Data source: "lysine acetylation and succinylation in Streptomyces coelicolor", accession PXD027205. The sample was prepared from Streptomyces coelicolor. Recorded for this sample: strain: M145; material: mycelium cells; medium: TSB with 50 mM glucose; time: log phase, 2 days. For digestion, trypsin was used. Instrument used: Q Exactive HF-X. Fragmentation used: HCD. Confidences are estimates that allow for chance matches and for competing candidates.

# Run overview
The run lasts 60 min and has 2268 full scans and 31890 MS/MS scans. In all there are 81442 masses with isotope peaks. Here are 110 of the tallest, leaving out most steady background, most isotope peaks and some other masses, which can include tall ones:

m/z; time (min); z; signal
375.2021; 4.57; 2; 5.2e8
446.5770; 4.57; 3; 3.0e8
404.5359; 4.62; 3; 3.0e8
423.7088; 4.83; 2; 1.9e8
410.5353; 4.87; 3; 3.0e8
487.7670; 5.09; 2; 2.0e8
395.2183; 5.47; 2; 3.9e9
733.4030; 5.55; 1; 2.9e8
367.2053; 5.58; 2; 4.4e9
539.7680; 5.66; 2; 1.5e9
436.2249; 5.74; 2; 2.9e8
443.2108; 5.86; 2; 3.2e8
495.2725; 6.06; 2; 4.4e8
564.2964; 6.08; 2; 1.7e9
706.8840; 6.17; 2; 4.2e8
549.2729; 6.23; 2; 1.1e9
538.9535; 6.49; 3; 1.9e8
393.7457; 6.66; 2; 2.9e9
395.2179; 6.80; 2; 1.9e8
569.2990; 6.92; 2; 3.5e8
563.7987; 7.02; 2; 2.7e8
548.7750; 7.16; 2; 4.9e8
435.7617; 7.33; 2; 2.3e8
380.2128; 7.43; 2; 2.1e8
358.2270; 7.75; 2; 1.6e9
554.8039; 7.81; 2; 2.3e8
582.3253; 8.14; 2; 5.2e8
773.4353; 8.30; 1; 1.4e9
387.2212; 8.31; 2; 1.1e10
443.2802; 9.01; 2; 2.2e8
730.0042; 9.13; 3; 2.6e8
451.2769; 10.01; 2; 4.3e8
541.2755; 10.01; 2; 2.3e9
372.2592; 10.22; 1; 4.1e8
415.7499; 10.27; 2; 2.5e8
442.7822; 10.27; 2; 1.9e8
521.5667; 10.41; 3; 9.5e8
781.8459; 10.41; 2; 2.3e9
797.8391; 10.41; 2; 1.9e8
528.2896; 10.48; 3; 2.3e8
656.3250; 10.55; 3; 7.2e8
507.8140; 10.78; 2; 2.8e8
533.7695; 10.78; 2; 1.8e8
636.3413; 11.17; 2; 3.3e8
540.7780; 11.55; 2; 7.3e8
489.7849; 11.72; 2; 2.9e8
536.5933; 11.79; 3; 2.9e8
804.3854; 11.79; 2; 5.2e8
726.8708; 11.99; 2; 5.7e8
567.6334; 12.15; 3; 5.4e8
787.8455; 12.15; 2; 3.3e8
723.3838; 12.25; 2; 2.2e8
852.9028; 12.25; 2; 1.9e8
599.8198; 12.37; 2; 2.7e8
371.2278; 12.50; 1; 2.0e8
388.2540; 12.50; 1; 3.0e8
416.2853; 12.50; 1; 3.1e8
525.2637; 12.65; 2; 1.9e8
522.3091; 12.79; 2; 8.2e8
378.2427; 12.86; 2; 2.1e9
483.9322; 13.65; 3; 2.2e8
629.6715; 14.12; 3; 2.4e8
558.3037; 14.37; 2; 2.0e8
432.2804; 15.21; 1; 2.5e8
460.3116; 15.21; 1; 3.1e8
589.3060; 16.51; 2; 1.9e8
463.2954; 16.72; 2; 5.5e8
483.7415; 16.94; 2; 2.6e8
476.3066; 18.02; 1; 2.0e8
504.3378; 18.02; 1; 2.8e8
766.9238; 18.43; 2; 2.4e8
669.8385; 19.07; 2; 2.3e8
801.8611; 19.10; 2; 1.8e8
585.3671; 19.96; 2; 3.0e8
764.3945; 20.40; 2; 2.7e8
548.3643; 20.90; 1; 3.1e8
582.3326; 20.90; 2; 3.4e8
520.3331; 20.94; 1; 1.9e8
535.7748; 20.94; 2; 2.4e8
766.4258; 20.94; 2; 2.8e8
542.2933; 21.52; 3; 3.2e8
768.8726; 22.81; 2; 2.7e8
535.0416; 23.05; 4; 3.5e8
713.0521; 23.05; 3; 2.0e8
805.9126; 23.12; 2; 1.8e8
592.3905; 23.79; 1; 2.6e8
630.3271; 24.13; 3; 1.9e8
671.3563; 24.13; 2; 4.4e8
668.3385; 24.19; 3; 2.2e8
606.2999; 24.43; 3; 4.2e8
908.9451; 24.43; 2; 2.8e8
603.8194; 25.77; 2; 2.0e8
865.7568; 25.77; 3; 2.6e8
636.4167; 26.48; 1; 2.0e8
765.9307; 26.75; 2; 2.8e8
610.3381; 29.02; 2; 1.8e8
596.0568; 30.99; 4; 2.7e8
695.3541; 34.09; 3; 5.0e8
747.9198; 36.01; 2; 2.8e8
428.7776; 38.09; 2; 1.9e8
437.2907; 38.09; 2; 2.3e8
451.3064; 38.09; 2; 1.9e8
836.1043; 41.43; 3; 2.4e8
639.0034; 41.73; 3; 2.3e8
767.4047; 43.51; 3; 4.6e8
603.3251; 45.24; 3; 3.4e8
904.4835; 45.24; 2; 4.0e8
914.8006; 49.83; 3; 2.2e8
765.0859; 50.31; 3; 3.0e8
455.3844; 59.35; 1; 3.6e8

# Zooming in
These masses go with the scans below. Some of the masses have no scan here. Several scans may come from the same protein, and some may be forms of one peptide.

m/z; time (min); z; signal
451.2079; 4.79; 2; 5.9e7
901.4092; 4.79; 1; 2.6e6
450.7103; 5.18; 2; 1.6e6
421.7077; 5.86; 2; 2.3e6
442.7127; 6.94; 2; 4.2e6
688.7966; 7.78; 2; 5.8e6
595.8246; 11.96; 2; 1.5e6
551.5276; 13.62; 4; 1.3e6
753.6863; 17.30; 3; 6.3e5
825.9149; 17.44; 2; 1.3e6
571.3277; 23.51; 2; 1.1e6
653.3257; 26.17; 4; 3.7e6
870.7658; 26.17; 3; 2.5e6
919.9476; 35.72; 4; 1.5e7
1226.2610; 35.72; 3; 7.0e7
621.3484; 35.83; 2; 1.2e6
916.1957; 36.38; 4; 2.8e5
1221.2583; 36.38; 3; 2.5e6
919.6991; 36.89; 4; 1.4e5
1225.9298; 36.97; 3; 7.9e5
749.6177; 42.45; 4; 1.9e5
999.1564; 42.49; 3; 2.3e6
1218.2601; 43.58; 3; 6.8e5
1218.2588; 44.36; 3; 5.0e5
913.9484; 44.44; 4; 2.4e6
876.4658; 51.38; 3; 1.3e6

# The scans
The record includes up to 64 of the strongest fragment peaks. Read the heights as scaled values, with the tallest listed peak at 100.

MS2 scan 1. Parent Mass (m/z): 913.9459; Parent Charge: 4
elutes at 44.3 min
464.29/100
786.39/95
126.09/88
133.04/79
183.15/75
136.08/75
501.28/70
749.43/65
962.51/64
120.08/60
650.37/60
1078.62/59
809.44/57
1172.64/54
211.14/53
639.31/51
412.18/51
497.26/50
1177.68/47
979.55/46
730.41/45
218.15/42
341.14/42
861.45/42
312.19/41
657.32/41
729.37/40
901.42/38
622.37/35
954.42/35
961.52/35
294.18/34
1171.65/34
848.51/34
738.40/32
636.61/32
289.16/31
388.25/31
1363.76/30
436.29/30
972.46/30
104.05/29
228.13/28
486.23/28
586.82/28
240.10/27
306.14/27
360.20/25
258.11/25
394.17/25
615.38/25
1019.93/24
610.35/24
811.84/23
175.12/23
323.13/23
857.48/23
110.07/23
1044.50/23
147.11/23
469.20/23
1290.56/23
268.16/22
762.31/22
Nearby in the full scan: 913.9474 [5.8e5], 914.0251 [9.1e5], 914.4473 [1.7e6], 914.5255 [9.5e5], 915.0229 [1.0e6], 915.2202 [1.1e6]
Identified fragments:
| m/z | ion |
|---|---|
| 104.05 | immonium M |
| 110.07 | immonium H |
| 120.08 | immonium F |
| 126.09 | immonium K(ac)-NH3 |
| 133.04 | immonium C(cam) |
| 136.08 | immonium Y |
| 147.11 | y(1) |
| 218.15 | y(2) |
| 240.10 | b(2)-H2O |
| 258.11 | b(2) |
| 294.18 | int(PTL-H2O) |
| 312.19 | int(PTL) |
| 341.14 | b(3)-H2O |
| 388.25 | y(4) |
| 412.18 | b(4)-H2O |
| 469.20 | b(5)-H2O |
| 586.82 | y(11)^2 |
| 615.38 | y(6) |
| 639.31 | b(6)-H2O |
| 657.32 | b(6) |
| 730.41 | y(7) |
| 861.45 | y(8) |
| 962.51 | y(9) |
| 1172.64 | y(11) |
Putative peptide: EQTAGK[Acetyl]PTLIYFGYTHC[Carbamidomethyl]PDVC[Carbamidomethyl]PLTMN[Deamidated]NIAVAK (prob. 85%); else EQTAGK[Acetyl]PTLIYFGYTHC[Carbamidomethyl]PDVC[Carbamidomethyl]PLTMNN[Deamidated]IAVAK (prob. 5%)

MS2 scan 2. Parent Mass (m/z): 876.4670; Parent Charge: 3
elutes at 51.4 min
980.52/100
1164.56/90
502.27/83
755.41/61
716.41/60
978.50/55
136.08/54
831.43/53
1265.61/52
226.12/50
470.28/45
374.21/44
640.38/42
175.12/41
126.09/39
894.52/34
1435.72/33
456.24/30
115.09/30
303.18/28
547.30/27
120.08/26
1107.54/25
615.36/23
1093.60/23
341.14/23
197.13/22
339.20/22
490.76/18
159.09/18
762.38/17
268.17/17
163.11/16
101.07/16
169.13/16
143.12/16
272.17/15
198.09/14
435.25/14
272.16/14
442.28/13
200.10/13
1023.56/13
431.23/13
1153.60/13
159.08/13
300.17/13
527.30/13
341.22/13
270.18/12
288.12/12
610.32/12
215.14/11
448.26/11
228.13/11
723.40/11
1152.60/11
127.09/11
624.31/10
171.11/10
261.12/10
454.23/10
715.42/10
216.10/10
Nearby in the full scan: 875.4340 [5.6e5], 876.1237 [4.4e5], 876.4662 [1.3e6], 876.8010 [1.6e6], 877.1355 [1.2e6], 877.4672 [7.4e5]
Identified fragments:
| m/z | ion |
|---|---|
| 101.07 | immonium Q |
| 120.08 | immonium F |
| 126.09 | immonium K(ac)-NH3 |
| 143.12 | immonium K(ac) |
| 159.08 | int(TG) |
| 159.09 | immonium W |
| 171.11 | int(GI) |
| 175.12 | y(1) |
| 197.13 | int(LT-H2O) |
| 200.10 | int(QA) |
| 215.14 | int(LT) |
| 226.12 | int(PQ) |
| 228.13 | int(K[Acetyl]G) |
| 270.18 | int(IVG) |
| 272.17 | a(2) |
| 288.12 | int(TGE) |
| 300.17 | b(2) |
| 303.18 | y(3) |
| 339.20 | int(PQI) |
| 341.14 | int(DPQ) |
| 341.22 | int(LK[Acetyl]G) |
| 374.21 | y(4) |
| 442.28 | a(3) |
| 454.23 | int(IDPQ) |
| 456.24 | int(K[Acetyl]GID) |
| 470.28 | b(3) |
| 490.76 | b(8)^2 |
| 502.27 | y(5) |
| 527.30 | b(4) |
| 547.30 | b(9)^2 |
| 615.36 | y(6) |
| 624.31 | y(12)-H2O^2 |
| 640.38 | b(5) |
| 716.41 | y(7) |
| 723.40 | b(13)-H2O^2 |
| 755.41 | b(6) |
| 831.43 | y(8) |
| 978.50 | y(9) |
| 980.52 | b(8) |
| 1093.60 | b(9) |
| 1107.54 | y(10) |
| 1164.56 | y(11) |
| 1265.61 | y(12) |
| 1435.72 | y(14) |
Putative peptide: WLK[Acetyl]GIDPQIVGLTGEFDTIQAGAR (prob. 98%)

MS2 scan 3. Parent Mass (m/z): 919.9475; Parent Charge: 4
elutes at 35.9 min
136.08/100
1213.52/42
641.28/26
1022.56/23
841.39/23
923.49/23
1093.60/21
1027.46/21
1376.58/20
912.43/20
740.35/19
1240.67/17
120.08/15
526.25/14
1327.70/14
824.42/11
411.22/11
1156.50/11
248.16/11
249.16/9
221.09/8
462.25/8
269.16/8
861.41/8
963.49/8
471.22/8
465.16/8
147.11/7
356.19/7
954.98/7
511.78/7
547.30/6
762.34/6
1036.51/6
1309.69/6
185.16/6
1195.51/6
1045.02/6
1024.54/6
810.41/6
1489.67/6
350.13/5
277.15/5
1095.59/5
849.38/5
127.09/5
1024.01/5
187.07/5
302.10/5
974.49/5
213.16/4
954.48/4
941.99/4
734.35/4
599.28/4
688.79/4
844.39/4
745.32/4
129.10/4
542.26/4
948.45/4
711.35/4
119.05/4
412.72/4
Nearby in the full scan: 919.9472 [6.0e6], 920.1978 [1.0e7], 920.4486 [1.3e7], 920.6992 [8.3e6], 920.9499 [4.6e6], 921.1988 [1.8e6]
Identified fragments:
| m/z | ion |
|---|---|
| 120.08 | immonium F |
| 129.10 | y(1)-H2O |
| 136.08 | immonium Y |
| 147.11 | y(1) |
| 185.16 | a(2) |
| 187.07 | int(DA) |
| 213.16 | b(2) |
| 221.09 | int(GY) |
| 248.16 | y(2) |
| 249.16 | int(LY-CO) |
| 277.15 | int(LY) |
| 302.10 | int(GED) |
| 350.13 | int(YGE) |
| 411.22 | y(3) |
| 412.72 | b(8)^2 |
| 462.25 | b(9)^2 |
| 465.16 | int(YGED) |
| 511.78 | b(10)^2 |
| 526.25 | y(4) |
| 547.30 | b(11)^2 |
| 641.28 | y(5) |
| 688.79 | y(12)^2 |
| 740.35 | y(6) |
| 824.42 | b(8) |
| 841.39 | y(7) |
| 912.43 | y(8) |
| 923.49 | b(9) |
| 954.48 | b(19)-NH3^2 |
| 954.98 | b(19)-NH3^2 isotope |
| 1022.56 | b(10) |
| 1027.46 | y(9) |
| 1093.60 | b(11) |
| 1156.50 | y(10) |
| 1195.51 | y(11)-H2O |
| 1213.52 | y(11) |
| 1240.67 | b(12) |
| 1309.69 | b(13)-H2O |
| 1327.70 | b(13) |
| 1376.58 | y(12) |
| 1489.67 | y(13) |
Putative peptide: IVSTHGTQVVAFSPK[Acetyl]SDAGYVLYGEDATVDDYTK at M+1 (prob. 99%)

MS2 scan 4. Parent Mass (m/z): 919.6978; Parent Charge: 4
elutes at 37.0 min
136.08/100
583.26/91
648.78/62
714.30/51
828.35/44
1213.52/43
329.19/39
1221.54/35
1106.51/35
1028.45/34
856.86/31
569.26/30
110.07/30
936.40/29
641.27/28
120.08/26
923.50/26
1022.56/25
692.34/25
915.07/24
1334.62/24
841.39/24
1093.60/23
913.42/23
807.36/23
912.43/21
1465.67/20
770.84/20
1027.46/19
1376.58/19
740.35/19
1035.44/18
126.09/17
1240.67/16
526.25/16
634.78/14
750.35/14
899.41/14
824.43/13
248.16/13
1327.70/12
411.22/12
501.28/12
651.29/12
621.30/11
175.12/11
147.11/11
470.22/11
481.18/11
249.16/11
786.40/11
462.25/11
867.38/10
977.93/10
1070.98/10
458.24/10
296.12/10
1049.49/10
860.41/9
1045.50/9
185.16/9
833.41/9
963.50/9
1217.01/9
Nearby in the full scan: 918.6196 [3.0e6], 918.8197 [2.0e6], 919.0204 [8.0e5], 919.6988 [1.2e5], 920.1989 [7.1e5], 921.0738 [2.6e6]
Identified fragments:
| m/z | ion |
|---|---|
| 110.07 | immonium H |
| 120.08 | immonium F |
| 126.09 | immonium K(ac)-NH3 |
| 136.08 | immonium Y |
| 147.11 | y(1) |
| 185.16 | a(2) |
| 248.16 | y(2) |
| 411.22 | y(3) |
| 462.25 | b(9)^2 |
| 470.22 | int(PK[Acetyl]SD) |
| 526.25 | y(4) |
| 641.27 | y(5) |
| 740.35 | y(6) |
| 824.43 | b(8) |
| 841.39 | y(7) |
| 912.43 | y(8) |
| 923.50 | b(9) |
| 1022.56 | b(10) |
| 1027.46 | y(9) |
| 1093.60 | b(11) |
| 1213.52 | y(11) |
| 1240.67 | b(12) |
| 1327.70 | b(13) |
| 1376.58 | y(12) |
Putative peptide: IVSTHGTQVVAFSPK[Acetyl]SDAGYVLYGEDATVDDYTK (prob. 99%)

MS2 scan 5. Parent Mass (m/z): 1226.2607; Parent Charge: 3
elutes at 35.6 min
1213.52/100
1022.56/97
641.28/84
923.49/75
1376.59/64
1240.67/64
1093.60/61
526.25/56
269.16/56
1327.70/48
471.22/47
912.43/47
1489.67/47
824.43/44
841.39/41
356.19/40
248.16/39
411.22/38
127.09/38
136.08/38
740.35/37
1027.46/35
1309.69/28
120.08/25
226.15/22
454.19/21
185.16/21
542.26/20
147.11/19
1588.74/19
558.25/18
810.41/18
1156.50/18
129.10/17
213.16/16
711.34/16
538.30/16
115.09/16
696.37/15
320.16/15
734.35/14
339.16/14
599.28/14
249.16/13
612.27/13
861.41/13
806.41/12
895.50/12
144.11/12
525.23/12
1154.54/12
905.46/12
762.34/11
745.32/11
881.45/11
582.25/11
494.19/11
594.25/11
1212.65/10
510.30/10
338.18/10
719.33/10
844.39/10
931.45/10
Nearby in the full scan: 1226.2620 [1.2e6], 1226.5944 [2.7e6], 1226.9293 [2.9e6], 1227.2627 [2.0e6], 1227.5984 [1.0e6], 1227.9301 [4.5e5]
Identified fragments:
| m/z | ion |
|---|---|
| 120.08 | immonium F |
| 129.10 | y(1)-H2O |
| 136.08 | immonium Y |
| 147.11 | y(1) |
| 185.16 | a(2) |
| 213.16 | b(2) |
| 248.16 | y(2) |
| 320.16 | int(GYV) |
| 411.22 | y(3) |
| 510.30 | a(5) |
| 526.25 | y(4) |
| 538.30 | b(5) |
| 641.28 | y(5) |
| 696.37 | b(7) |
| 740.35 | y(6) |
| 806.41 | b(8)-H2O |
| 824.43 | b(8) |
| 841.39 | y(7) |
| 895.50 | a(9) |
| 912.43 | y(8) |
| 923.49 | b(9) |
| 1022.56 | b(10) |
| 1027.46 | y(9) |
| 1093.60 | b(11) |
| 1156.50 | y(10) |
| 1213.52 | y(11) |
| 1240.67 | b(12) |
| 1309.69 | b(13)-H2O |
| 1327.70 | b(13) |
| 1376.59 | y(12) |
| 1489.67 | y(13) |
| 1588.74 | y(14) |
Putative peptide: IVSTHGTQVVAFSPK[Acetyl]SDAGYVLYGEDATVDDYTK at M+1 (prob. 99%)

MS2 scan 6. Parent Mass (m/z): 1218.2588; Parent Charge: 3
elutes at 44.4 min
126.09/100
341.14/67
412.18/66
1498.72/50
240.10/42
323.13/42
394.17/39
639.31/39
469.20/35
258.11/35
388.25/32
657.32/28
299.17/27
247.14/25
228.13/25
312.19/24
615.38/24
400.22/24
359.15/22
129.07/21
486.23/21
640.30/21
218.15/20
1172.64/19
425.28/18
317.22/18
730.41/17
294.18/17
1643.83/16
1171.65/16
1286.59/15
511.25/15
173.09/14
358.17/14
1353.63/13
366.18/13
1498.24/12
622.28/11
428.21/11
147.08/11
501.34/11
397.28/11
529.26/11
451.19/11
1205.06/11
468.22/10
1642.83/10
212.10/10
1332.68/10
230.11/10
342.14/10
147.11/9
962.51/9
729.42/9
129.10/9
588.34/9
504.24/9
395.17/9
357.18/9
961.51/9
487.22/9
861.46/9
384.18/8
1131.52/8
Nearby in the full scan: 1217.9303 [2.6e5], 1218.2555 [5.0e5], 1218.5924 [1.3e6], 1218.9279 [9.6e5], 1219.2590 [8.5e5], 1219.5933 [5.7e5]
The same neutral mass as scan 1, in a different charge state and at about the same time. Recurring here: scan 1's y(1), y(2), y(4), y(6), y(7), y(8), y(9) and y(11).
Identified fragments:
| m/z | ion |
|---|---|
| 126.09 | immonium K(ac)-NH3 |
| 129.07 | int(AG) |
| 129.10 | y(1)-H2O |
| 147.11 | y(1) |
| 173.09 | int(TA) |
| 218.15 | y(2) |
| 228.13 | int(GK[Acetyl]) |
| 230.11 | a(2) |
| 240.10 | b(2)-H2O |
| 258.11 | b(2) |
| 294.18 | int(PTL-H2O) |
| 299.17 | int(AGK[Acetyl]) |
| 312.19 | int(PTL) |
| 317.22 | y(3) |
| 341.14 | b(3)-H2O |
| 358.17 | int(QTAG) |
| 359.15 | b(3) |
| 388.25 | y(4) |
| 400.22 | int(TAGK[Acetyl]) |
| 412.18 | b(4)-H2O |
| 425.28 | int(PTLI) |
| 428.21 | b(8)^2 |
| 469.20 | b(5)-H2O |
| 487.22 | b(5) |
| 501.34 | y(5) |
| 588.34 | int(PTLIY) |
| 615.38 | y(6) |
| 639.31 | b(6)-H2O |
| 640.30 | b(6)-NH3 |
| 657.32 | b(6) |
| 730.41 | y(7) |
| 861.46 | y(8) |
| 962.51 | y(9) |
| 1131.52 | y(20)^2 |
| 1172.64 | y(11) |
| 1205.06 | y(21)^2 |
| 1286.59 | y(22)^2 |
| 1332.68 | y(12) |
| 1498.72 | y(26)^2 |
| 1643.83 | y(15) |
Putative peptide: EQTAGK[Acetyl]PTLIYFGYTHC[Carbamidomethyl]PDVC[Carbamidomethyl]PLTMN[Deamidated]NIAVAK (prob. 85%)

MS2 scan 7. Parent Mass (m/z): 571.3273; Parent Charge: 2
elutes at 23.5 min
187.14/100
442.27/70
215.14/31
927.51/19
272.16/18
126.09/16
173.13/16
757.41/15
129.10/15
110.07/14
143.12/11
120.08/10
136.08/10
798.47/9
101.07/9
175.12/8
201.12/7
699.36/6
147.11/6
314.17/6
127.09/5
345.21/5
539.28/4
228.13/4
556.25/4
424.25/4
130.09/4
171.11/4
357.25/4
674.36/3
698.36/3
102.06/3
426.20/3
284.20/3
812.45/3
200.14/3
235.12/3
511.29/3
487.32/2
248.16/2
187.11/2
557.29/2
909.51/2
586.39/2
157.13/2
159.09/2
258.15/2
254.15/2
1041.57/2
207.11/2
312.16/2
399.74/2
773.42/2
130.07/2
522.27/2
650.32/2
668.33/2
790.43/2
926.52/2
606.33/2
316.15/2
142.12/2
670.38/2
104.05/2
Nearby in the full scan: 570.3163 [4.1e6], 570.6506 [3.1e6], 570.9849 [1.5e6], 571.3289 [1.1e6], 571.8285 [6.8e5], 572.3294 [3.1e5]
Identified fragments:
| m/z | ion |
|---|---|
| 129.10 | y(1)-H2O |
| 130.09 | y(1)-NH3 |
| 143.12 | int(LG-CO) |
| 147.11 | y(1) |
| 171.11 | int(LG) |
| 173.13 | int(IS-CO) |
| 187.14 | a(2) |
| 201.12 | int(IS) |
| 215.14 | b(2) |
| 248.16 | y(2) |
| 254.15 | b(3)-H2O |
| 258.15 | int(GIS) |
| 272.16 | b(3) |
| 284.20 | int(LGI) |
| 316.15 | int(SID) |
| 345.21 | y(3) |
| 424.25 | y(4)-H2O |
| 442.27 | y(4) |
| 539.28 | y(5)-H2O |
| 557.29 | y(5) |
| 670.38 | y(6) |
| 757.41 | y(7) |
| 909.51 | y(9)-H2O |
| 927.51 | y(9) |
Putative peptide: TLGISIDPPTK (prob. 99%)

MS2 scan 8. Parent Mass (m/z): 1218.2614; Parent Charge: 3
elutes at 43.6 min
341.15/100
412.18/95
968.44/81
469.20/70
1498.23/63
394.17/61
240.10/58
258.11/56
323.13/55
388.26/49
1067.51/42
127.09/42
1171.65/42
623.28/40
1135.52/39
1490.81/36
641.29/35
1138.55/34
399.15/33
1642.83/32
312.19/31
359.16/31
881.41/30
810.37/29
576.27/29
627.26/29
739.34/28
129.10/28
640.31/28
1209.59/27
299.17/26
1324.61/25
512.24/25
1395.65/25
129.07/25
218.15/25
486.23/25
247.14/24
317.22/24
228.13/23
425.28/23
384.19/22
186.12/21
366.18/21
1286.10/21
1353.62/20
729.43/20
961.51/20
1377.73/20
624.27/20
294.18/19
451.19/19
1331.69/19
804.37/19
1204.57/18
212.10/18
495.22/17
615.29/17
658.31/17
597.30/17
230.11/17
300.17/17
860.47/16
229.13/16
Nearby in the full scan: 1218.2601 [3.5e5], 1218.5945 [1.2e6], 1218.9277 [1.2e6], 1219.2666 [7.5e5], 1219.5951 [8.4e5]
Identified fragments:
| m/z | ion |
|---|---|
| 129.10 | y(1)-H2O |
| 218.15 | y(2) |
| 230.11 | a(2) |
| 240.10 | b(2)-H2O |
| 258.11 | b(2) |
| 294.18 | int(PTL-H2O) |
| 299.17 | int(AGK[Acetyl]) |
| 312.19 | int(PTL) |
| 317.22 | y(3) |
| 341.15 | b(3)-H2O |
| 359.16 | b(3) |
| 388.26 | y(4) |
| 412.18 | b(4)-H2O |
| 425.28 | int(PTLI) |
| 469.20 | b(5)-H2O |
| 729.43 | y(7) |
| 860.47 | y(8) |
| 961.51 | y(9) |
| 1171.65 | y(11) |
| 1204.57 | y(21)^2 |
| 1286.10 | y(22)^2 |
| 1331.69 | y(12) |
| 1498.23 | y(26)^2 |
| 1642.83 | y(15) |
Putative peptide: EQTAGK[Acetyl]PTLIYFGYTHC[Carbamidomethyl]PDVC[Carbamidomethyl]PLTMNNIAVAK at M+1 (prob. 90%)

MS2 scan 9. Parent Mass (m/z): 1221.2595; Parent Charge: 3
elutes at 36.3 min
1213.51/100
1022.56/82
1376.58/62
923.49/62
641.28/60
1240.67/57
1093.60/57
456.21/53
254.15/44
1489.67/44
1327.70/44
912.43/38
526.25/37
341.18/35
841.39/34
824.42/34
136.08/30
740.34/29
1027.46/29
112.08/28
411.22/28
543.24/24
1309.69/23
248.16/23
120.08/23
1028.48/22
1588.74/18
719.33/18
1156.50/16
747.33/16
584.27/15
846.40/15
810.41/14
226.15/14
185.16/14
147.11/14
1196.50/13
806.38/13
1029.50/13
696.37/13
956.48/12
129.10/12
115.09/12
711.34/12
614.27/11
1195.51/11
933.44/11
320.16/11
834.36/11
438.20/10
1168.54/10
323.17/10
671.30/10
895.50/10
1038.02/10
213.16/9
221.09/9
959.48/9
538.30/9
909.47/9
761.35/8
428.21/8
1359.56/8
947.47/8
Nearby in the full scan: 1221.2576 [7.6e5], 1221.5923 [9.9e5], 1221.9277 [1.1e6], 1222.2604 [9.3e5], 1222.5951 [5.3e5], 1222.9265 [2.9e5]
Against scan 4, this peptide measures about 14.01 Da lighter. Recurring here: scan 4's y(4), y(5), y(6), y(7), y(8), y(9), y(11) and y(12).
Identified fragments:
| m/z | ion |
|---|---|
| 120.08 | immonium F |
| 129.10 | y(1)-H2O |
| 136.08 | immonium Y |
| 147.11 | y(1) |
| 185.16 | a(2) |
| 213.16 | b(2) |
| 221.09 | int(GY) |
| 226.15 | int(PK[Formyl]-CO) |
| 248.16 | y(2) |
| 254.15 | int(PK[Formyl]) |
| 320.16 | int(GYV) |
| 323.17 | int(SPK[Formyl]-H2O) |
| 341.18 | int(SPK[Formyl]) |
| 411.22 | y(3) |
| 428.21 | int(SPK[Formyl]S) |
| 456.21 | int(PK[Formyl]SD) |
| 526.25 | y(4) |
| 538.30 | b(5) |
| 584.27 | int(PK[Formyl]SDAG) |
| 641.28 | y(5) |
| 696.37 | b(7) |
| 740.34 | y(6) |
| 824.42 | b(8) |
| 841.39 | y(7) |
| 895.50 | a(9) |
| 912.43 | y(8) |
| 923.49 | b(9) |
| 947.47 | b(19)-NH3^2 |
| 1022.56 | b(10) |
| 1027.46 | y(9) |
| 1093.60 | b(11) |
| 1156.50 | y(10) |
| 1195.51 | y(11)-H2O |
| 1196.50 | y(11)-H2O isotope |
| 1213.51 | y(11) |
| 1240.67 | b(12) |
| 1309.69 | b(13)-H2O |
| 1327.70 | b(13) |
| 1359.56 | y(12)-NH3 |
| 1376.58 | y(12) |
| 1489.67 | y(13) |
| 1588.74 | y(14) |
Putative peptide: IVSTHGTQVVAFSPK[Formyl]SDAGYVLYGEDATVDDYTK (prob. 90%)

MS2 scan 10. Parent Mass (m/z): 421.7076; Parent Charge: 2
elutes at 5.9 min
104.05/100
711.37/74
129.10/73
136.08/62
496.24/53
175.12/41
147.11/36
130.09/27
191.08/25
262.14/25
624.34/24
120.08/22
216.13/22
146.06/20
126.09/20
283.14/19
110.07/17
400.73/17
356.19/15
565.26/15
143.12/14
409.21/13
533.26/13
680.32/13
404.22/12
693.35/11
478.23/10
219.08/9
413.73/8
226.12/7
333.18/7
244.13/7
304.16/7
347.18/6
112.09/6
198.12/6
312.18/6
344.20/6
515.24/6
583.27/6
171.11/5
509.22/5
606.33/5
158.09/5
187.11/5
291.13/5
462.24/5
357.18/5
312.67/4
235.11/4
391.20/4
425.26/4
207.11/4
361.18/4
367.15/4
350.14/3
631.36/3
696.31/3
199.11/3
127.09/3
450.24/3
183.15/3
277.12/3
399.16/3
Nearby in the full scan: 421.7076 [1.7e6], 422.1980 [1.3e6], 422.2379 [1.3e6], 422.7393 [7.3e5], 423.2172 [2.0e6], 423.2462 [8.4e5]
Identified fragments:
| m/z | ion |
|---|---|
| 104.05 | immonium M |
| 120.08 | immonium F |
| 129.10 | y(1)-H2O |
| 130.09 | y(1)-NH3 |
| 147.11 | y(1) |
| 191.08 | a(2) |
| 198.12 | int(SK-H2O) |
| 207.11 | int(SF-CO) |
| 216.13 | int(SK) |
| 219.08 | b(2) |
| 235.11 | int(SF) |
| 244.13 | y(2)-H2O |
| 262.14 | y(2) |
| 304.16 | y(5)-NH3^2 |
| 312.67 | y(5)^2 |
| 350.14 | int(SFD) |
| 356.19 | y(6)^2 |
| 391.20 | y(3)-H2O |
| 409.21 | y(3) |
| 450.24 | int(SKSF) |
| 478.23 | y(4)-H2O |
| 496.24 | y(4) |
| 606.33 | y(5)-H2O |
| 624.34 | y(5) |
| 693.35 | y(6)-H2O |
| 696.31 | b(6) |
| 711.37 | y(6) |
Putative peptide: MSKSFDK (prob. 99%)

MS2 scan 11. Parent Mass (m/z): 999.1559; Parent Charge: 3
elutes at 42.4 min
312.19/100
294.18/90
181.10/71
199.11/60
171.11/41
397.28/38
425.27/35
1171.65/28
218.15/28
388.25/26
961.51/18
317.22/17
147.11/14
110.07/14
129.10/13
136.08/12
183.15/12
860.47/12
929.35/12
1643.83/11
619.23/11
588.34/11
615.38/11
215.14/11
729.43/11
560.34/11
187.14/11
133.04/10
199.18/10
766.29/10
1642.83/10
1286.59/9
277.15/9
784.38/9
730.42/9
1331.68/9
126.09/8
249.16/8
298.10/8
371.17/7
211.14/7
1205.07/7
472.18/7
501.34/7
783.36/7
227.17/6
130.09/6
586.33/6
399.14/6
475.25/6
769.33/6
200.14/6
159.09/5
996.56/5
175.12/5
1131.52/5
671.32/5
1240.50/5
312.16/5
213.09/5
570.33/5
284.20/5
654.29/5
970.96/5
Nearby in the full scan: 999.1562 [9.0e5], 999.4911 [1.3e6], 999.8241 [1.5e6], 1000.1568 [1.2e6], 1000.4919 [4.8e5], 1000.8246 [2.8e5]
Against scan 1, this peptide measures about 657.31 Da lighter. Recurring here: that scan's y(1), y(2), y(4) and y(6).
Identified fragments:
| m/z | ion |
|---|---|
| 110.07 | immonium H |
| 129.10 | y(1)-H2O |
| 130.09 | y(1)-NH3 |
| 133.04 | immonium C(cam) |
| 136.08 | immonium Y |
| 147.11 | y(1) |
| 171.11 | a(2) |
| 181.10 | b(2)-H2O |
| 183.15 | int(PL-CO) |
| 187.14 | int(TL-CO) |
| 199.11 | b(2) |
| 199.18 | int(LI-CO) |
| 200.14 | y(2)-H2O |
| 211.14 | int(PL) |
| 213.09 | int(PD) |
| 215.14 | int(TL) |
| 218.15 | y(2) |
| 227.17 | int(LI) |
| 249.16 | int(IY-CO) |
| 277.15 | int(IY) |
| 284.20 | a(3) |
| 294.18 | b(3)-H2O |
| 298.10 | int(HC[Carbamidomethyl]) |
| 312.16 | int(PDV) |
| 312.19 | b(3) |
| 317.22 | y(3) |
| 371.17 | int(C[Carbamidomethyl]PL) |
| 388.25 | y(4) |
| 397.28 | a(4) |
| 399.14 | int(THC[Carbamidomethyl]) |
| 425.27 | b(4) |
| 501.34 | y(5) |
| 560.34 | a(5) |
| 570.33 | b(5)-H2O |
| 586.33 | y(11)^2 |
| 588.34 | b(5) |
| 615.38 | y(6) |
| 671.32 | int(PLTMNN) |
| 729.43 | y(7) |
| 783.36 | b(13)^2 |
| 860.47 | y(8) |
| 961.51 | y(9) |
| 1171.65 | y(11) |
| 1331.68 | y(12) |
| 1642.83 | y(15) |
| 1643.83 | y(15) isotope |
Putative peptide: PTLIYFGYTHC[Carbamidomethyl]PDVC[Carbamidomethyl]PLTMNNIAVAK (prob. 99%)

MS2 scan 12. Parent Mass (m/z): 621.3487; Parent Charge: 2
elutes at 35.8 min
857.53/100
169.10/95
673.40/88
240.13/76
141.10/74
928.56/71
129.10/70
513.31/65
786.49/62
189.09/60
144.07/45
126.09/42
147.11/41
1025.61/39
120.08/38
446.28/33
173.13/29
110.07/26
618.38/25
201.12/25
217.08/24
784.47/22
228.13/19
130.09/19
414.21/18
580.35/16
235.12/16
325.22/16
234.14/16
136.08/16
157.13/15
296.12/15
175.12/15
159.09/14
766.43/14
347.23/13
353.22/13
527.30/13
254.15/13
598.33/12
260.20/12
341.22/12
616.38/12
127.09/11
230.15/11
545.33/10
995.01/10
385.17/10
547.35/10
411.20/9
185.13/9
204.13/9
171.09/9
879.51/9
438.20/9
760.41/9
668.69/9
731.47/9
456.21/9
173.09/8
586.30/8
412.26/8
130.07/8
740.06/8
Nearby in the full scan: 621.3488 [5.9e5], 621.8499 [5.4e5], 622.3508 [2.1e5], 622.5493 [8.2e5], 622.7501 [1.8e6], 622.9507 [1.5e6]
Identified fragments:
| m/z | ion |
|---|---|
| 126.09 | immonium K(ac)-NH3 |
| 129.10 | y(1)-H2O |
| 130.09 | y(1)-NH3 |
| 141.10 | int(PA-CO) |
| 147.11 | y(1) |
| 157.13 | int(AL-CO) |
| 159.09 | immonium W |
| 169.10 | int(PA) |
| 185.13 | int(AL) |
| 189.09 | a(2) |
| 217.08 | b(2) |
| 228.13 | int(GK[Acetyl]) |
| 240.13 | int(PAA) |
| 260.20 | y(2) |
| 296.12 | b(3)-H2O |
| 341.22 | int(LGK[Acetyl]) |
| 353.22 | int(PAAL) |
| 385.17 | b(4) |
| 412.26 | int(ALGK[Acetyl]) |
| 414.21 | int(GK[Acetyl]W) |
| 438.20 | b(5)-H2O |
| 446.28 | y(3) |
| 456.21 | b(5) |
| 513.31 | y(9)^2 |
| 527.30 | int(LGK[Acetyl]W) |
| 580.35 | int(PAALGK[Acetyl]) |
| 616.38 | y(4) |
| 673.40 | y(5) |
| 786.49 | y(6) |
| 857.53 | y(7) |
| 928.56 | y(8) |
| 1025.61 | y(9) |
Putative peptide: DTPAALGK[Acetyl]WLK (prob. 99%)

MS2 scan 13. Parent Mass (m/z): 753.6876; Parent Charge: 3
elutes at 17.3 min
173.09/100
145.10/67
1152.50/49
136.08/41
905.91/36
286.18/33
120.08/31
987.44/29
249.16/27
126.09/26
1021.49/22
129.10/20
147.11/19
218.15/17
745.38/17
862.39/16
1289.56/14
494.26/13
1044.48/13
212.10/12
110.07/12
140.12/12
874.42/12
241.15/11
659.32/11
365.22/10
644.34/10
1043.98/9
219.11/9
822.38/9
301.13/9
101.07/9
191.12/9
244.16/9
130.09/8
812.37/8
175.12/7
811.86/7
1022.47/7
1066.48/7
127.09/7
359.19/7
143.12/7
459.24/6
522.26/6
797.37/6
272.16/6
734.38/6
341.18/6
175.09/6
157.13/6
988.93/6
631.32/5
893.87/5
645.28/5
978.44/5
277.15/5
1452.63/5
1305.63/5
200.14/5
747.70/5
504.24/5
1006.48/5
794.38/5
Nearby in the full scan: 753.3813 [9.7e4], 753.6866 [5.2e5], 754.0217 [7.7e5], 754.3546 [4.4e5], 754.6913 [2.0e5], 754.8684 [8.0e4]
Identified fragments:
| m/z | ion |
|---|---|
| 110.07 | immonium H |
| 120.08 | immonium F |
| 126.09 | immonium K(ac)-NH3 |
| 129.10 | y(1)-H2O |
| 130.09 | y(1)-NH3 |
| 136.08 | immonium Y |
| 143.12 | immonium K(ac) |
| 145.10 | a(2) |
| 147.11 | y(1) |
| 173.09 | b(2) |
| 191.12 | int(FA-CO) |
| 200.14 | y(2)-H2O |
| 218.15 | y(2) |
| 219.11 | int(FA) |
| 244.16 | int(TK[Acetyl]-CO) |
| 249.16 | int(LY-CO) |
| 272.16 | int(TK[Acetyl]) |
| 277.15 | int(LY) |
| 286.18 | b(3) |
| 301.13 | int(YH) |
| 341.18 | int(STK[Acetyl]-H2O) |
| 359.19 | int(STK[Acetyl]) |
| 365.22 | y(3) |
| 494.26 | y(4) |
| 522.26 | int(YSTK[Acetyl]) |
| 645.28 | y(11)^2 |
| 797.37 | y(7) |
| 811.86 | y(13)^2 |
| 812.37 | y(13)^2 isotope |
| 862.39 | y(14)^2 |
| 905.91 | y(15)^2 |
| 978.44 | y(16)-H2O^2 |
| 987.44 | y(16)^2 |
| 1043.98 | y(17)^2 |
| 1044.48 | y(17)^2 isotope |
| 1152.50 | y(10) |
| 1289.56 | y(11) |
| 1452.63 | y(12) |
Putative peptide: TALYSTK[Acetyl]YHPEESTDEFAK (prob. 99%)

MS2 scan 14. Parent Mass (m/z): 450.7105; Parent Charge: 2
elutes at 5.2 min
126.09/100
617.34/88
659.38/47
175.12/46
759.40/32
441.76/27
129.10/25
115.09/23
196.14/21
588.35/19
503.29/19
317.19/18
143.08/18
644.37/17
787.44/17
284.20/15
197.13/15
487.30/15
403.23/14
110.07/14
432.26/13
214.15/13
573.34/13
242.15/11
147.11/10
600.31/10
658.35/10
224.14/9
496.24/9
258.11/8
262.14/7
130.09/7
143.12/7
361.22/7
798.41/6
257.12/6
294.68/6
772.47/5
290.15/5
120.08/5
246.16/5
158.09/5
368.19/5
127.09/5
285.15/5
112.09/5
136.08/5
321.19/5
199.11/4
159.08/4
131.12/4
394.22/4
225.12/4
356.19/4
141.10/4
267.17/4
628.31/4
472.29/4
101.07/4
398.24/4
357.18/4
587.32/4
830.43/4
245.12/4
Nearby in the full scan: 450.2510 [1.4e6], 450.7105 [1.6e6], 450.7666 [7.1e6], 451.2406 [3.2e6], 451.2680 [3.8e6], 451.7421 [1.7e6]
Against scan 10, this peptide measures about 58.01 Da heavier. The peaks in common include that scan's y(1), y(2) and y(4).
Identified fragments:
| m/z | ion |
|---|---|
| 120.08 | immonium F |
| 126.09 | immonium K(ac)-NH3 |
| 129.10 | y(1)-H2O |
| 130.09 | y(1)-NH3 |
| 143.12 | immonium K(ac) |
| 147.11 | y(1) |
| 262.14 | y(2) |
| 368.19 | y(6)-H2O^2 |
| 496.24 | y(4) |
Putative peptide: M[Oxidation]SK[Acetyl]SFDK (prob. 90%)

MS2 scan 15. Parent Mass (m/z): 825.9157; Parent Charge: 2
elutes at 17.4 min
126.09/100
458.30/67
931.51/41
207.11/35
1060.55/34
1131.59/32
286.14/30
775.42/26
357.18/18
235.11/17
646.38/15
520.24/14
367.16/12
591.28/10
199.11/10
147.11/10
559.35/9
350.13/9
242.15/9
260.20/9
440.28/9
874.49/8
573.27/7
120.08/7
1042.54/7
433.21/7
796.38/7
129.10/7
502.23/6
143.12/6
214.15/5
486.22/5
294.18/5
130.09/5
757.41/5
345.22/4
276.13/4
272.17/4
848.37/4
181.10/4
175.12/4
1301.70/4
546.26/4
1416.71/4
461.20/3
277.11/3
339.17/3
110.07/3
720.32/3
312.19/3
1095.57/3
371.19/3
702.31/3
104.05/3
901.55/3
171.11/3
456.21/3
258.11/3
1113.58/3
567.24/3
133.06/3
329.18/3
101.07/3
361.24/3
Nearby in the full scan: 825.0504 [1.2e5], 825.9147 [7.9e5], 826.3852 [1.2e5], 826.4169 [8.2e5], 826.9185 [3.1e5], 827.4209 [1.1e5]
Identified fragments:
| m/z | ion |
|---|---|
| 120.08 | immonium F |
| 126.09 | immonium K(ac)-NH3 |
| 129.10 | y(1)-H2O |
| 130.09 | y(1)-NH3 |
| 143.12 | immonium K(ac) |
| 147.11 | y(1) |
| 171.11 | int(TP-CO) |
| 181.10 | int(TP-H2O) |
| 199.11 | int(TP) |
| 207.11 | a(2) |
| 214.15 | int(K[Acetyl]A-CO) |
| 235.11 | b(2) |
| 242.15 | int(K[Acetyl]A) |
| 258.11 | int(AEG) |
| 260.20 | y(2) |
| 286.14 | int(DK[Acetyl]) |
| 294.18 | int(PTI-H2O) |
| 312.19 | int(PTI) |
| 350.13 | b(3) |
| 357.18 | int(DK[Acetyl]A) |
| 361.24 | y(3) |
| 371.19 | int(K[Acetyl]AE) |
| 433.21 | int(FDK[Acetyl]) |
| 440.28 | y(4)-H2O |
| 458.30 | y(4) |
| 486.22 | int(DK[Acetyl]AE) |
| 502.23 | b(4)-H2O |
| 520.24 | b(4) |
| 559.35 | y(5) |
| 573.27 | b(5)-H2O |
| 591.28 | b(5) |
| 646.38 | y(6) |
| 702.31 | b(6)-H2O |
| 720.32 | b(6) |
| 757.41 | y(7)-H2O |
| 775.42 | y(7) |
| 874.49 | y(8) |
| 931.51 | y(9) |
| 1042.54 | y(10)-H2O |
| 1060.55 | y(10) |
| 1113.58 | y(11)-H2O |
| 1131.59 | y(11) |
| 1301.70 | y(12) |
Putative peptide: SFDK[Acetyl]AEGVESTPTIK (prob. 99%)

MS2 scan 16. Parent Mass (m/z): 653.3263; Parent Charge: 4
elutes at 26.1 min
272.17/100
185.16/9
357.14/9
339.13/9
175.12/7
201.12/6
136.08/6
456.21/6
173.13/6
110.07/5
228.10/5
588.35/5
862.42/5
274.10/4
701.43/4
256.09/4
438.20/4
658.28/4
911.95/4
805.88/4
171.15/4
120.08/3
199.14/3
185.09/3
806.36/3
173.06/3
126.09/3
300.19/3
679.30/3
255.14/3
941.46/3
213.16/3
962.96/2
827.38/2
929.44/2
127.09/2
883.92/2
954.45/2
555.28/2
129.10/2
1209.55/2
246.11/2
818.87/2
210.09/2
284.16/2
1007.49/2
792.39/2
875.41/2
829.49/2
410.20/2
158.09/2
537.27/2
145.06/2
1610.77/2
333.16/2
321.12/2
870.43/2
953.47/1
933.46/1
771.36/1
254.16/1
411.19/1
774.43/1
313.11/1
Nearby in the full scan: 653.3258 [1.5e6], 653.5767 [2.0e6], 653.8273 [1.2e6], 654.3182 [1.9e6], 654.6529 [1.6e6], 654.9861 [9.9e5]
Identified fragments:
| m/z | ion |
|---|---|
| 110.07 | immonium H |
| 136.08 | immonium Y |
| 145.06 | a(2) |
| 158.09 | y(1)-NH3 |
| 171.15 | int(VV-CO) |
| 173.06 | b(2) |
| 173.13 | int(TV-CO) |
| 175.12 | y(1) |
| 185.16 | int(VI-CO) |
| 199.14 | int(VV) |
| 201.12 | int(TV) |
| 213.16 | int(VI) |
| 246.11 | a(3) |
| 254.16 | y(2)-H2O |
| 255.14 | y(2)-NH3 |
| 256.09 | b(3)-H2O |
| 272.17 | y(2) |
| 274.10 | b(3) |
| 300.19 | int(TVV) |
| 357.14 | b(4)-H2O |
| 456.21 | b(5)-H2O |
| 555.28 | b(6)-H2O |
| 679.30 | y(5) |
| 792.39 | y(6) |
| 929.44 | y(7) |
| 941.46 | b(10)-H2O |
| 954.45 | y(16)-NH3^2 |
| 962.96 | y(16)^2 |
Putative peptide: DGTTVVIGESK[Carbamyl]SDHVIHLYEDPR (prob. 35%)

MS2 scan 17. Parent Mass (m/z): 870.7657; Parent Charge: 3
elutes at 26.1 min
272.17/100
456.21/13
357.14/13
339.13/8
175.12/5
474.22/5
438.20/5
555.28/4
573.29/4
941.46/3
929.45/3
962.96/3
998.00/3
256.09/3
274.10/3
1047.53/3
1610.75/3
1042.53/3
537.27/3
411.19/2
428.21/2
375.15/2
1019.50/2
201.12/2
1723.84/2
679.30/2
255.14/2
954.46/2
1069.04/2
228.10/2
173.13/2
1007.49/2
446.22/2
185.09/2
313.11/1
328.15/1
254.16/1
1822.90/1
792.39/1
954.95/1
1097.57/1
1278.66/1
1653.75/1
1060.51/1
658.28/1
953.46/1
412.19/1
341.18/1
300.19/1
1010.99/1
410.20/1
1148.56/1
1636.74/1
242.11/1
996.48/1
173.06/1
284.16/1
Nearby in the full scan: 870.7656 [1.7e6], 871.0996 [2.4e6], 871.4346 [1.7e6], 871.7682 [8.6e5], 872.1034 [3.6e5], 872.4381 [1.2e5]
Identified fragments:
| m/z | ion |
|---|---|
| 173.06 | b(2) |
| 173.13 | int(TV-CO) |
| 175.12 | y(1) |
| 201.12 | int(TV) |
| 254.16 | y(2)-H2O |
| 255.14 | y(2)-NH3 |
| 256.09 | b(3)-H2O |
| 272.17 | y(2) |
| 274.10 | b(3) |
| 300.19 | int(TVV) |
| 357.14 | b(4)-H2O |
| 375.15 | b(4) |
| 446.22 | a(5) |
| 456.21 | b(5)-H2O |
| 474.22 | b(5) |
| 555.28 | b(6)-H2O |
| 573.29 | b(6) |
| 679.30 | y(5) |
| 792.39 | y(6) |
| 929.45 | y(7) |
| 941.46 | b(10)-H2O |
| 962.96 | y(16)^2 |
| 1010.99 | y(17)-NH3^2 |
| 1019.50 | y(17)^2 |
| 1042.53 | y(8) |
| 1060.51 | y(18)-NH3^2 |
| 1069.04 | y(18)^2 |
| 1278.66 | y(10) |
Putative peptide: DGTTVVIGESK[Carbamyl]SDHVIHLYEDPR (prob. 80%)

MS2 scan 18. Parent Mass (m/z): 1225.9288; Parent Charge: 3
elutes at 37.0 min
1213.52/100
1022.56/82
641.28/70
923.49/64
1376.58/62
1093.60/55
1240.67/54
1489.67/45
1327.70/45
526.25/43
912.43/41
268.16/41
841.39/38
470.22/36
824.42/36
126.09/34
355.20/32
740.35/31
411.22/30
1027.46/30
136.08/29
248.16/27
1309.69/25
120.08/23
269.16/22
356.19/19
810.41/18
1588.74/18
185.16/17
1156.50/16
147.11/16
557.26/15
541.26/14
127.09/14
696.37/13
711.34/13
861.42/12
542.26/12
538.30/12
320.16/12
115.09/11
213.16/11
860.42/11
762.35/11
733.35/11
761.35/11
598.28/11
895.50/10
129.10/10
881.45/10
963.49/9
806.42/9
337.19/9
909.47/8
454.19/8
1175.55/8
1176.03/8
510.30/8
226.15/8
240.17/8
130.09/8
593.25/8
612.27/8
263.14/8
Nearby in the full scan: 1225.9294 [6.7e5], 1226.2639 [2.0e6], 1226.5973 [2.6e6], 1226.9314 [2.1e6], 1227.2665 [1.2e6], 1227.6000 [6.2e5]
Same neutral mass as scan 4, at another charge and at about the same time. The peaks in common include that scan's y(4), y(5), y(6), y(7), y(8), y(9), y(11) and y(12).
Identified fragments:
| m/z | ion |
|---|---|
| 120.08 | immonium F |
| 126.09 | immonium K(ac)-NH3 |
| 129.10 | y(1)-H2O |
| 130.09 | y(1)-NH3 |
| 136.08 | immonium Y |
| 147.11 | y(1) |
| 185.16 | a(2) |
| 213.16 | b(2) |
| 240.17 | int(PK[Acetyl]-CO) |
| 248.16 | y(2) |
| 263.14 | int(YV) |
| 268.16 | int(PK[Acetyl]) |
| 320.16 | int(GYV) |
| 337.19 | int(SPK[Acetyl]-H2O) |
| 355.20 | int(SPK[Acetyl]) |
| 411.22 | y(3) |
| 470.22 | int(PK[Acetyl]SD) |
| 510.30 | a(5) |
| 526.25 | y(4) |
| 538.30 | b(5) |
| 541.26 | int(PK[Acetyl]SDA) |
| 598.28 | int(PK[Acetyl]SDAG) |
| 641.28 | y(5) |
| 696.37 | b(7) |
| 740.35 | y(6) |
| 806.42 | b(8)-H2O |
| 824.42 | b(8) |
| 841.39 | y(7) |
| 895.50 | a(9) |
| 912.43 | y(8) |
| 923.49 | b(9) |
| 1022.56 | b(10) |
| 1027.46 | y(9) |
| 1093.60 | b(11) |
| 1156.50 | y(10) |
| 1213.52 | y(11) |
| 1240.67 | b(12) |
| 1309.69 | b(13)-H2O |
| 1327.70 | b(13) |
| 1376.58 | y(12) |
| 1489.67 | y(13) |
| 1588.74 | y(14) |
Putative peptide: IVSTHGTQVVAFSPK[Acetyl]SDAGYVLYGEDATVDDYTK (prob. 99%)

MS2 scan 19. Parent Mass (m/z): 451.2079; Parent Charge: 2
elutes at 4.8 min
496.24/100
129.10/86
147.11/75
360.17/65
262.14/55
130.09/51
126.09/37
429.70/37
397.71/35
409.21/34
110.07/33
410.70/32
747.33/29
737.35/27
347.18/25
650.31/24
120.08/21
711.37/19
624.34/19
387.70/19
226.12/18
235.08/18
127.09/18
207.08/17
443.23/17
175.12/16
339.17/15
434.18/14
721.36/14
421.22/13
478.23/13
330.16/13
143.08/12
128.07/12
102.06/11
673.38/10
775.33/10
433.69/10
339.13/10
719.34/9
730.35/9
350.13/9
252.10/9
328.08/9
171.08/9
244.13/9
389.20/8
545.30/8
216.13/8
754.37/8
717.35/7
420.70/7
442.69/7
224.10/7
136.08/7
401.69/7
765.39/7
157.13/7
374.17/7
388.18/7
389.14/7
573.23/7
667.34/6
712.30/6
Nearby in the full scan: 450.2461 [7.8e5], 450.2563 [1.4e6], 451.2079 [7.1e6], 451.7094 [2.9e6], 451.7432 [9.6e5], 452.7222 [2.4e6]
Against scan 14, this peptide measures about 0.99 Da heavier. The peaks in common include scan 14's y(1), y(2) and y(4).
Identified fragments:
| m/z | ion |
|---|---|
| 120.08 | immonium F |
| 129.10 | y(1)-H2O |
| 130.09 | y(1)-NH3 |
| 147.11 | y(1) |
| 171.08 | b(2)-CH4SO |
| 207.08 | a(2) |
| 235.08 | b(2) |
| 244.13 | y(2)-H2O |
| 262.14 | y(2) |
| 350.13 | int(SFD) |
| 409.21 | y(3) |
| 442.69 | precursor-NH3^2 |
| 478.23 | y(4)-H2O |
| 496.24 | y(4) |
| 650.31 | y(5)-NH3 |
| 667.34 | y(5) |
| 737.35 | y(6)-NH3 |
| 754.37 | y(6) |
Putative peptide: M[Oxidation]SK[Carbamyl]SFDK (prob. 85%)

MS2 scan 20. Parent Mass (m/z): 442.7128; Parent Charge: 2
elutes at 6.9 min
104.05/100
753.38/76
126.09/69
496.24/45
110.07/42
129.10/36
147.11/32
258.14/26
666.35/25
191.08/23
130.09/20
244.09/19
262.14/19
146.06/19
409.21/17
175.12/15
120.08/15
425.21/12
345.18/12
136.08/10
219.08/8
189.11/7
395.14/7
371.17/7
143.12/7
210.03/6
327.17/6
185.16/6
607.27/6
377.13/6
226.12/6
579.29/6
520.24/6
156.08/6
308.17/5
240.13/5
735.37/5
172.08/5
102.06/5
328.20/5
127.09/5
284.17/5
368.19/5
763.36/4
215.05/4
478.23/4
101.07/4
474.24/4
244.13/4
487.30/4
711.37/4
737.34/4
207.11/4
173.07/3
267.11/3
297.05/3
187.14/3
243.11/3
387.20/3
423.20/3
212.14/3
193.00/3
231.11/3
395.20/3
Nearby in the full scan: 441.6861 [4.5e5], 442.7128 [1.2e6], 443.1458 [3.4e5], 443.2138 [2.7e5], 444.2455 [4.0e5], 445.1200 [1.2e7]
Against scan 14, the neutral mass is about 16.00 Da lighter. Shared peaks include scan 14's y(1), y(2) and y(4).
Identified fragments:
| m/z | ion |
|---|---|
| 104.05 | immonium M |
| 120.08 | immonium F |
| 126.09 | immonium K(ac)-NH3 |
| 129.10 | y(1)-H2O |
| 130.09 | y(1)-NH3 |
| 143.12 | immonium K(ac) |
| 147.11 | y(1) |
| 191.08 | a(2) |
| 219.08 | b(2) |
| 240.13 | int(SK[Acetyl]-H2O) |
| 244.13 | y(2)-H2O |
| 258.14 | int(SK[Acetyl]) |
| 262.14 | y(2) |
| 327.17 | int(SK[Acetyl]S-H2O) |
| 345.18 | int(SK[Acetyl]S) |
| 368.19 | y(6)-H2O^2 |
| 371.17 | b(3)-H2O |
| 409.21 | y(3) |
| 478.23 | y(4)-H2O |
| 496.24 | y(4) |
| 520.24 | int(K[Acetyl]SFD) |
| 666.35 | y(5) |
| 735.37 | y(6)-H2O |
| 753.38 | y(6) |
Putative peptide: MSK[Acetyl]SFDK (prob. 99%)

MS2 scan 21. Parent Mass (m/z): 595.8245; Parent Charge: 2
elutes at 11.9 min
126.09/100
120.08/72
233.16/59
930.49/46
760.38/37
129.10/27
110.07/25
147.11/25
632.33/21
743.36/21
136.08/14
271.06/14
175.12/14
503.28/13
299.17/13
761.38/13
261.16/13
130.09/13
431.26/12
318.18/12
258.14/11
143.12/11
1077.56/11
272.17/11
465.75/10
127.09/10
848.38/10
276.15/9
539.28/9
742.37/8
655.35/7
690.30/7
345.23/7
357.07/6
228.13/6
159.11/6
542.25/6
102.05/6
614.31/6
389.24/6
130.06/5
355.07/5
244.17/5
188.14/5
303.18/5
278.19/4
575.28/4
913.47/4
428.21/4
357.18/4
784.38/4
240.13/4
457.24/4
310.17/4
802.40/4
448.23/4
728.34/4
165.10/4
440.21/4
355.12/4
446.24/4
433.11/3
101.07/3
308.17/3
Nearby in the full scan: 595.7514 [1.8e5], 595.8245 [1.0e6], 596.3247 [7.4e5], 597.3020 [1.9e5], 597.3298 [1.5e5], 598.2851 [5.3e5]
Identified fragments:
| m/z | ion |
|---|---|
| 101.07 | immonium Q |
| 102.05 | immonium E |
| 120.08 | immonium F |
| 126.09 | immonium K(ac)-NH3 |
| 129.10 | y(1)-H2O |
| 130.09 | y(1)-NH3 |
| 143.12 | immonium K(ac) |
| 147.11 | y(1) |
| 228.13 | int(NL) |
| 233.16 | a(2) |
| 258.14 | y(2)-H2O |
| 261.16 | b(2) |
| 276.15 | y(2) |
| 299.17 | int(K[Acetyl]Q) |
| 318.18 | int(FK[Acetyl]) |
| 357.18 | int(ENL) |
| 389.24 | y(3) |
| 428.21 | int(K[Acetyl]QE) |
| 431.26 | b(3) |
| 446.24 | int(FK[Acetyl]Q) |
| 457.24 | y(7)-NH3^2 |
| 465.75 | y(7)^2 |
| 503.28 | y(4) |
| 539.28 | y(8)^2 |
| 542.25 | int(K[Acetyl]QEN) |
| 614.31 | y(5)-H2O |
| 632.33 | y(5) |
| 742.37 | y(6)-H2O |
| 743.36 | y(6)-NH3 |
| 760.38 | y(6) |
| 913.47 | y(7)-NH3 |
| 930.49 | y(7) |
| 1077.56 | y(8) |
Putative peptide: LFK[Acetyl]QENLEK (prob. 99%)

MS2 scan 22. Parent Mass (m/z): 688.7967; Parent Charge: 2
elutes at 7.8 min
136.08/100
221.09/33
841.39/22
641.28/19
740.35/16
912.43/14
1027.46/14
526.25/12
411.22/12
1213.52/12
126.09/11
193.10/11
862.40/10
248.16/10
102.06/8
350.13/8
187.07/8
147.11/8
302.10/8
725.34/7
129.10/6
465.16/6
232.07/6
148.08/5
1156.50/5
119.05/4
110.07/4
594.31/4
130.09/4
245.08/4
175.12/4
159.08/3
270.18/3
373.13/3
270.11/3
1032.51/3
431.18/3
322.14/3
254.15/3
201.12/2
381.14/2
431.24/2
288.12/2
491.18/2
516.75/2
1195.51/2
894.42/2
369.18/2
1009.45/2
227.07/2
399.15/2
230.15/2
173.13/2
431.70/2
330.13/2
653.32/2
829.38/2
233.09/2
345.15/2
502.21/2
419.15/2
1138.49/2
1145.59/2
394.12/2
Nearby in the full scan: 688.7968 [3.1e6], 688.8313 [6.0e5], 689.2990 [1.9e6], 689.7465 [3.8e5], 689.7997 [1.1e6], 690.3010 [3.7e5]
Relative to scan 9, the neutral mass is about 2285.18 Da lighter. Shared peaks include that scan's y(4), y(5), y(6), y(7), y(8), y(9), y(10) and y(11).
Identified fragments:
| m/z | ion |
|---|---|
| 102.06 | immonium E |
| 129.10 | y(1)-H2O |
| 130.09 | y(1)-NH3 |
| 136.08 | immonium Y |
| 147.11 | y(1) |
| 159.08 | int(GE-CO) |
| 173.13 | int(TV-CO) |
| 187.07 | int(GE) |
| 193.10 | a(2) |
| 201.12 | int(TV) |
| 221.09 | b(2) |
| 227.07 | int(ED-H2O) |
| 230.15 | y(2)-H2O |
| 245.08 | int(ED) |
| 248.16 | y(2) |
| 270.11 | int(DAT-H2O) |
| 288.12 | int(DAT) |
| 302.10 | int(GED) |
| 322.14 | a(3) |
| 330.13 | int(VDD) |
| 350.13 | b(3) |
| 373.13 | int(GEDA) |
| 394.12 | int(DDY) |
| 411.22 | y(3) |
| 431.18 | int(TVDD) |
| 465.16 | b(4) |
| 526.25 | y(4) |
| 641.28 | y(5) |
| 740.35 | y(6) |
| 841.39 | y(7) |
| 894.42 | y(8)-H2O |
| 912.43 | y(8) |
| 1009.45 | y(9)-H2O |
| 1027.46 | y(9) |
| 1138.49 | y(10)-H2O |
| 1156.50 | y(10) |
| 1195.51 | y(11)-H2O |
| 1213.52 | y(11) |
Putative peptide: YGEDATVDDYTK (prob. 99%)

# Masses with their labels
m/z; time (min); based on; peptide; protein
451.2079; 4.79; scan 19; M[Oxidation]SK[Carbamyl]SFDK; Membrane protein (Q9S2S3)
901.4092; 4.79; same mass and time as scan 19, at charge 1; M[Oxidation]SK[Carbamyl]SFDK; Membrane protein (Q9S2S3)
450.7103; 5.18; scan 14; M[Oxidation]SK[Acetyl]SFDK; Membrane protein (Q9S2S3)
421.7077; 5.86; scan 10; MSKSFDK; Membrane protein (Q9S2S3)
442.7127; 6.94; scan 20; MSK[Acetyl]SFDK; Membrane protein (Q9S2S3)
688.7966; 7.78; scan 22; YGEDATVDDYTK; Secreted protein (Q93J40)
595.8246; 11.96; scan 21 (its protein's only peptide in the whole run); LFK[Acetyl]QENLEK; Possible membrane protein (Q9X8J1) (rests on one peptide)
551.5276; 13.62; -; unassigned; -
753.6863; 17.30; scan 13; TALYSTK[Acetyl]YHPEESTDEFAK; Membrane protein (Q9S2S3)
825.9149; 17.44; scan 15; SFDK[Acetyl]AEGVESTPTIK; Membrane protein (Q9S2S3)
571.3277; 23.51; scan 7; TLGISIDPPTK; Secreted protein (Q93J40)
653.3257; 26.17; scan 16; DGTTVVIGESK[Carbamyl]SDHVIHLYEDPR (only a guess); Membrane protein (Q9S2S3), if the peptide is right
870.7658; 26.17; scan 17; DGTTVVIGESK[Carbamyl]SDHVIHLYEDPR (uncertain); Membrane protein (Q9S2S3), if the peptide is right
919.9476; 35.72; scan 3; IVSTHGTQVVAFSPK[Acetyl]SDAGYVLYGEDATVDDYTK at M+1; Secreted protein (Q93J40)
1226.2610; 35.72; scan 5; IVSTHGTQVVAFSPK[Acetyl]SDAGYVLYGEDATVDDYTK at M+1; Secreted protein (Q93J40)
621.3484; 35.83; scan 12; DTPAALGK[Acetyl]WLK; Secreted protein (Q93J40)
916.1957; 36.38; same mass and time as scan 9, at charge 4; IVSTHGTQVVAFSPK[Formyl]SDAGYVLYGEDATVDDYTK; Secreted protein (Q93J40)
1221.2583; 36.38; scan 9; IVSTHGTQVVAFSPK[Formyl]SDAGYVLYGEDATVDDYTK; Secreted protein (Q93J40)
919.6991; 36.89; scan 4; IVSTHGTQVVAFSPK[Acetyl]SDAGYVLYGEDATVDDYTK; Secreted protein (Q93J40)
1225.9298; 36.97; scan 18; IVSTHGTQVVAFSPK[Acetyl]SDAGYVLYGEDATVDDYTK; Secreted protein (Q93J40)
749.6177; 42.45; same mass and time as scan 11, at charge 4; PTLIYFGYTHC[Carbamidomethyl]PDVC[Carbamidomethyl]PLTMNNIAVAK; Secreted protein (Q93J40)
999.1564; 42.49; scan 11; PTLIYFGYTHC[Carbamidomethyl]PDVC[Carbamidomethyl]PLTMNNIAVAK; Secreted protein (Q93J40)
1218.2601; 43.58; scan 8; EQTAGK[Acetyl]PTLIYFGYTHC[Carbamidomethyl]PDVC[Carbamidomethyl]PLTMNNIAVAK at M+1; Secreted protein (Q93J40)
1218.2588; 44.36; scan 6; EQTAGK[Acetyl]PTLIYFGYTHC[Carbamidomethyl]PDVC[Carbamidomethyl]PLTMN[Deamidated]NIAVAK; Secreted protein (Q93J40)
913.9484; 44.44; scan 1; EQTAGK[Acetyl]PTLIYFGYTHC[Carbamidomethyl]PDVC[Carbamidomethyl]PLTMN[Deamidated]NIAVAK; Secreted protein (Q93J40)
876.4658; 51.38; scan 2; WLK[Acetyl]GIDPQIVGLTGEFDTIQAGAR; Secreted protein (Q93J40)

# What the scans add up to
- Scans 1, 2, 3, 4, 5, 6, 7, 8, 9, 11, 12, 18 and 22: 7 peptides of Secreted protein (SCO3966, Q93J40). These scans cover residues 70-101, 124-166 and 172-205 of its 216 residues.
- Scans 10, 13, 14, 15, 19 and 20: 3 peptides of Membrane protein (SCO2067, Q9S2S3). These scans cover residues 169-187 and 223-240 of its 266 residues. Scans 16 and 17 may belong here too.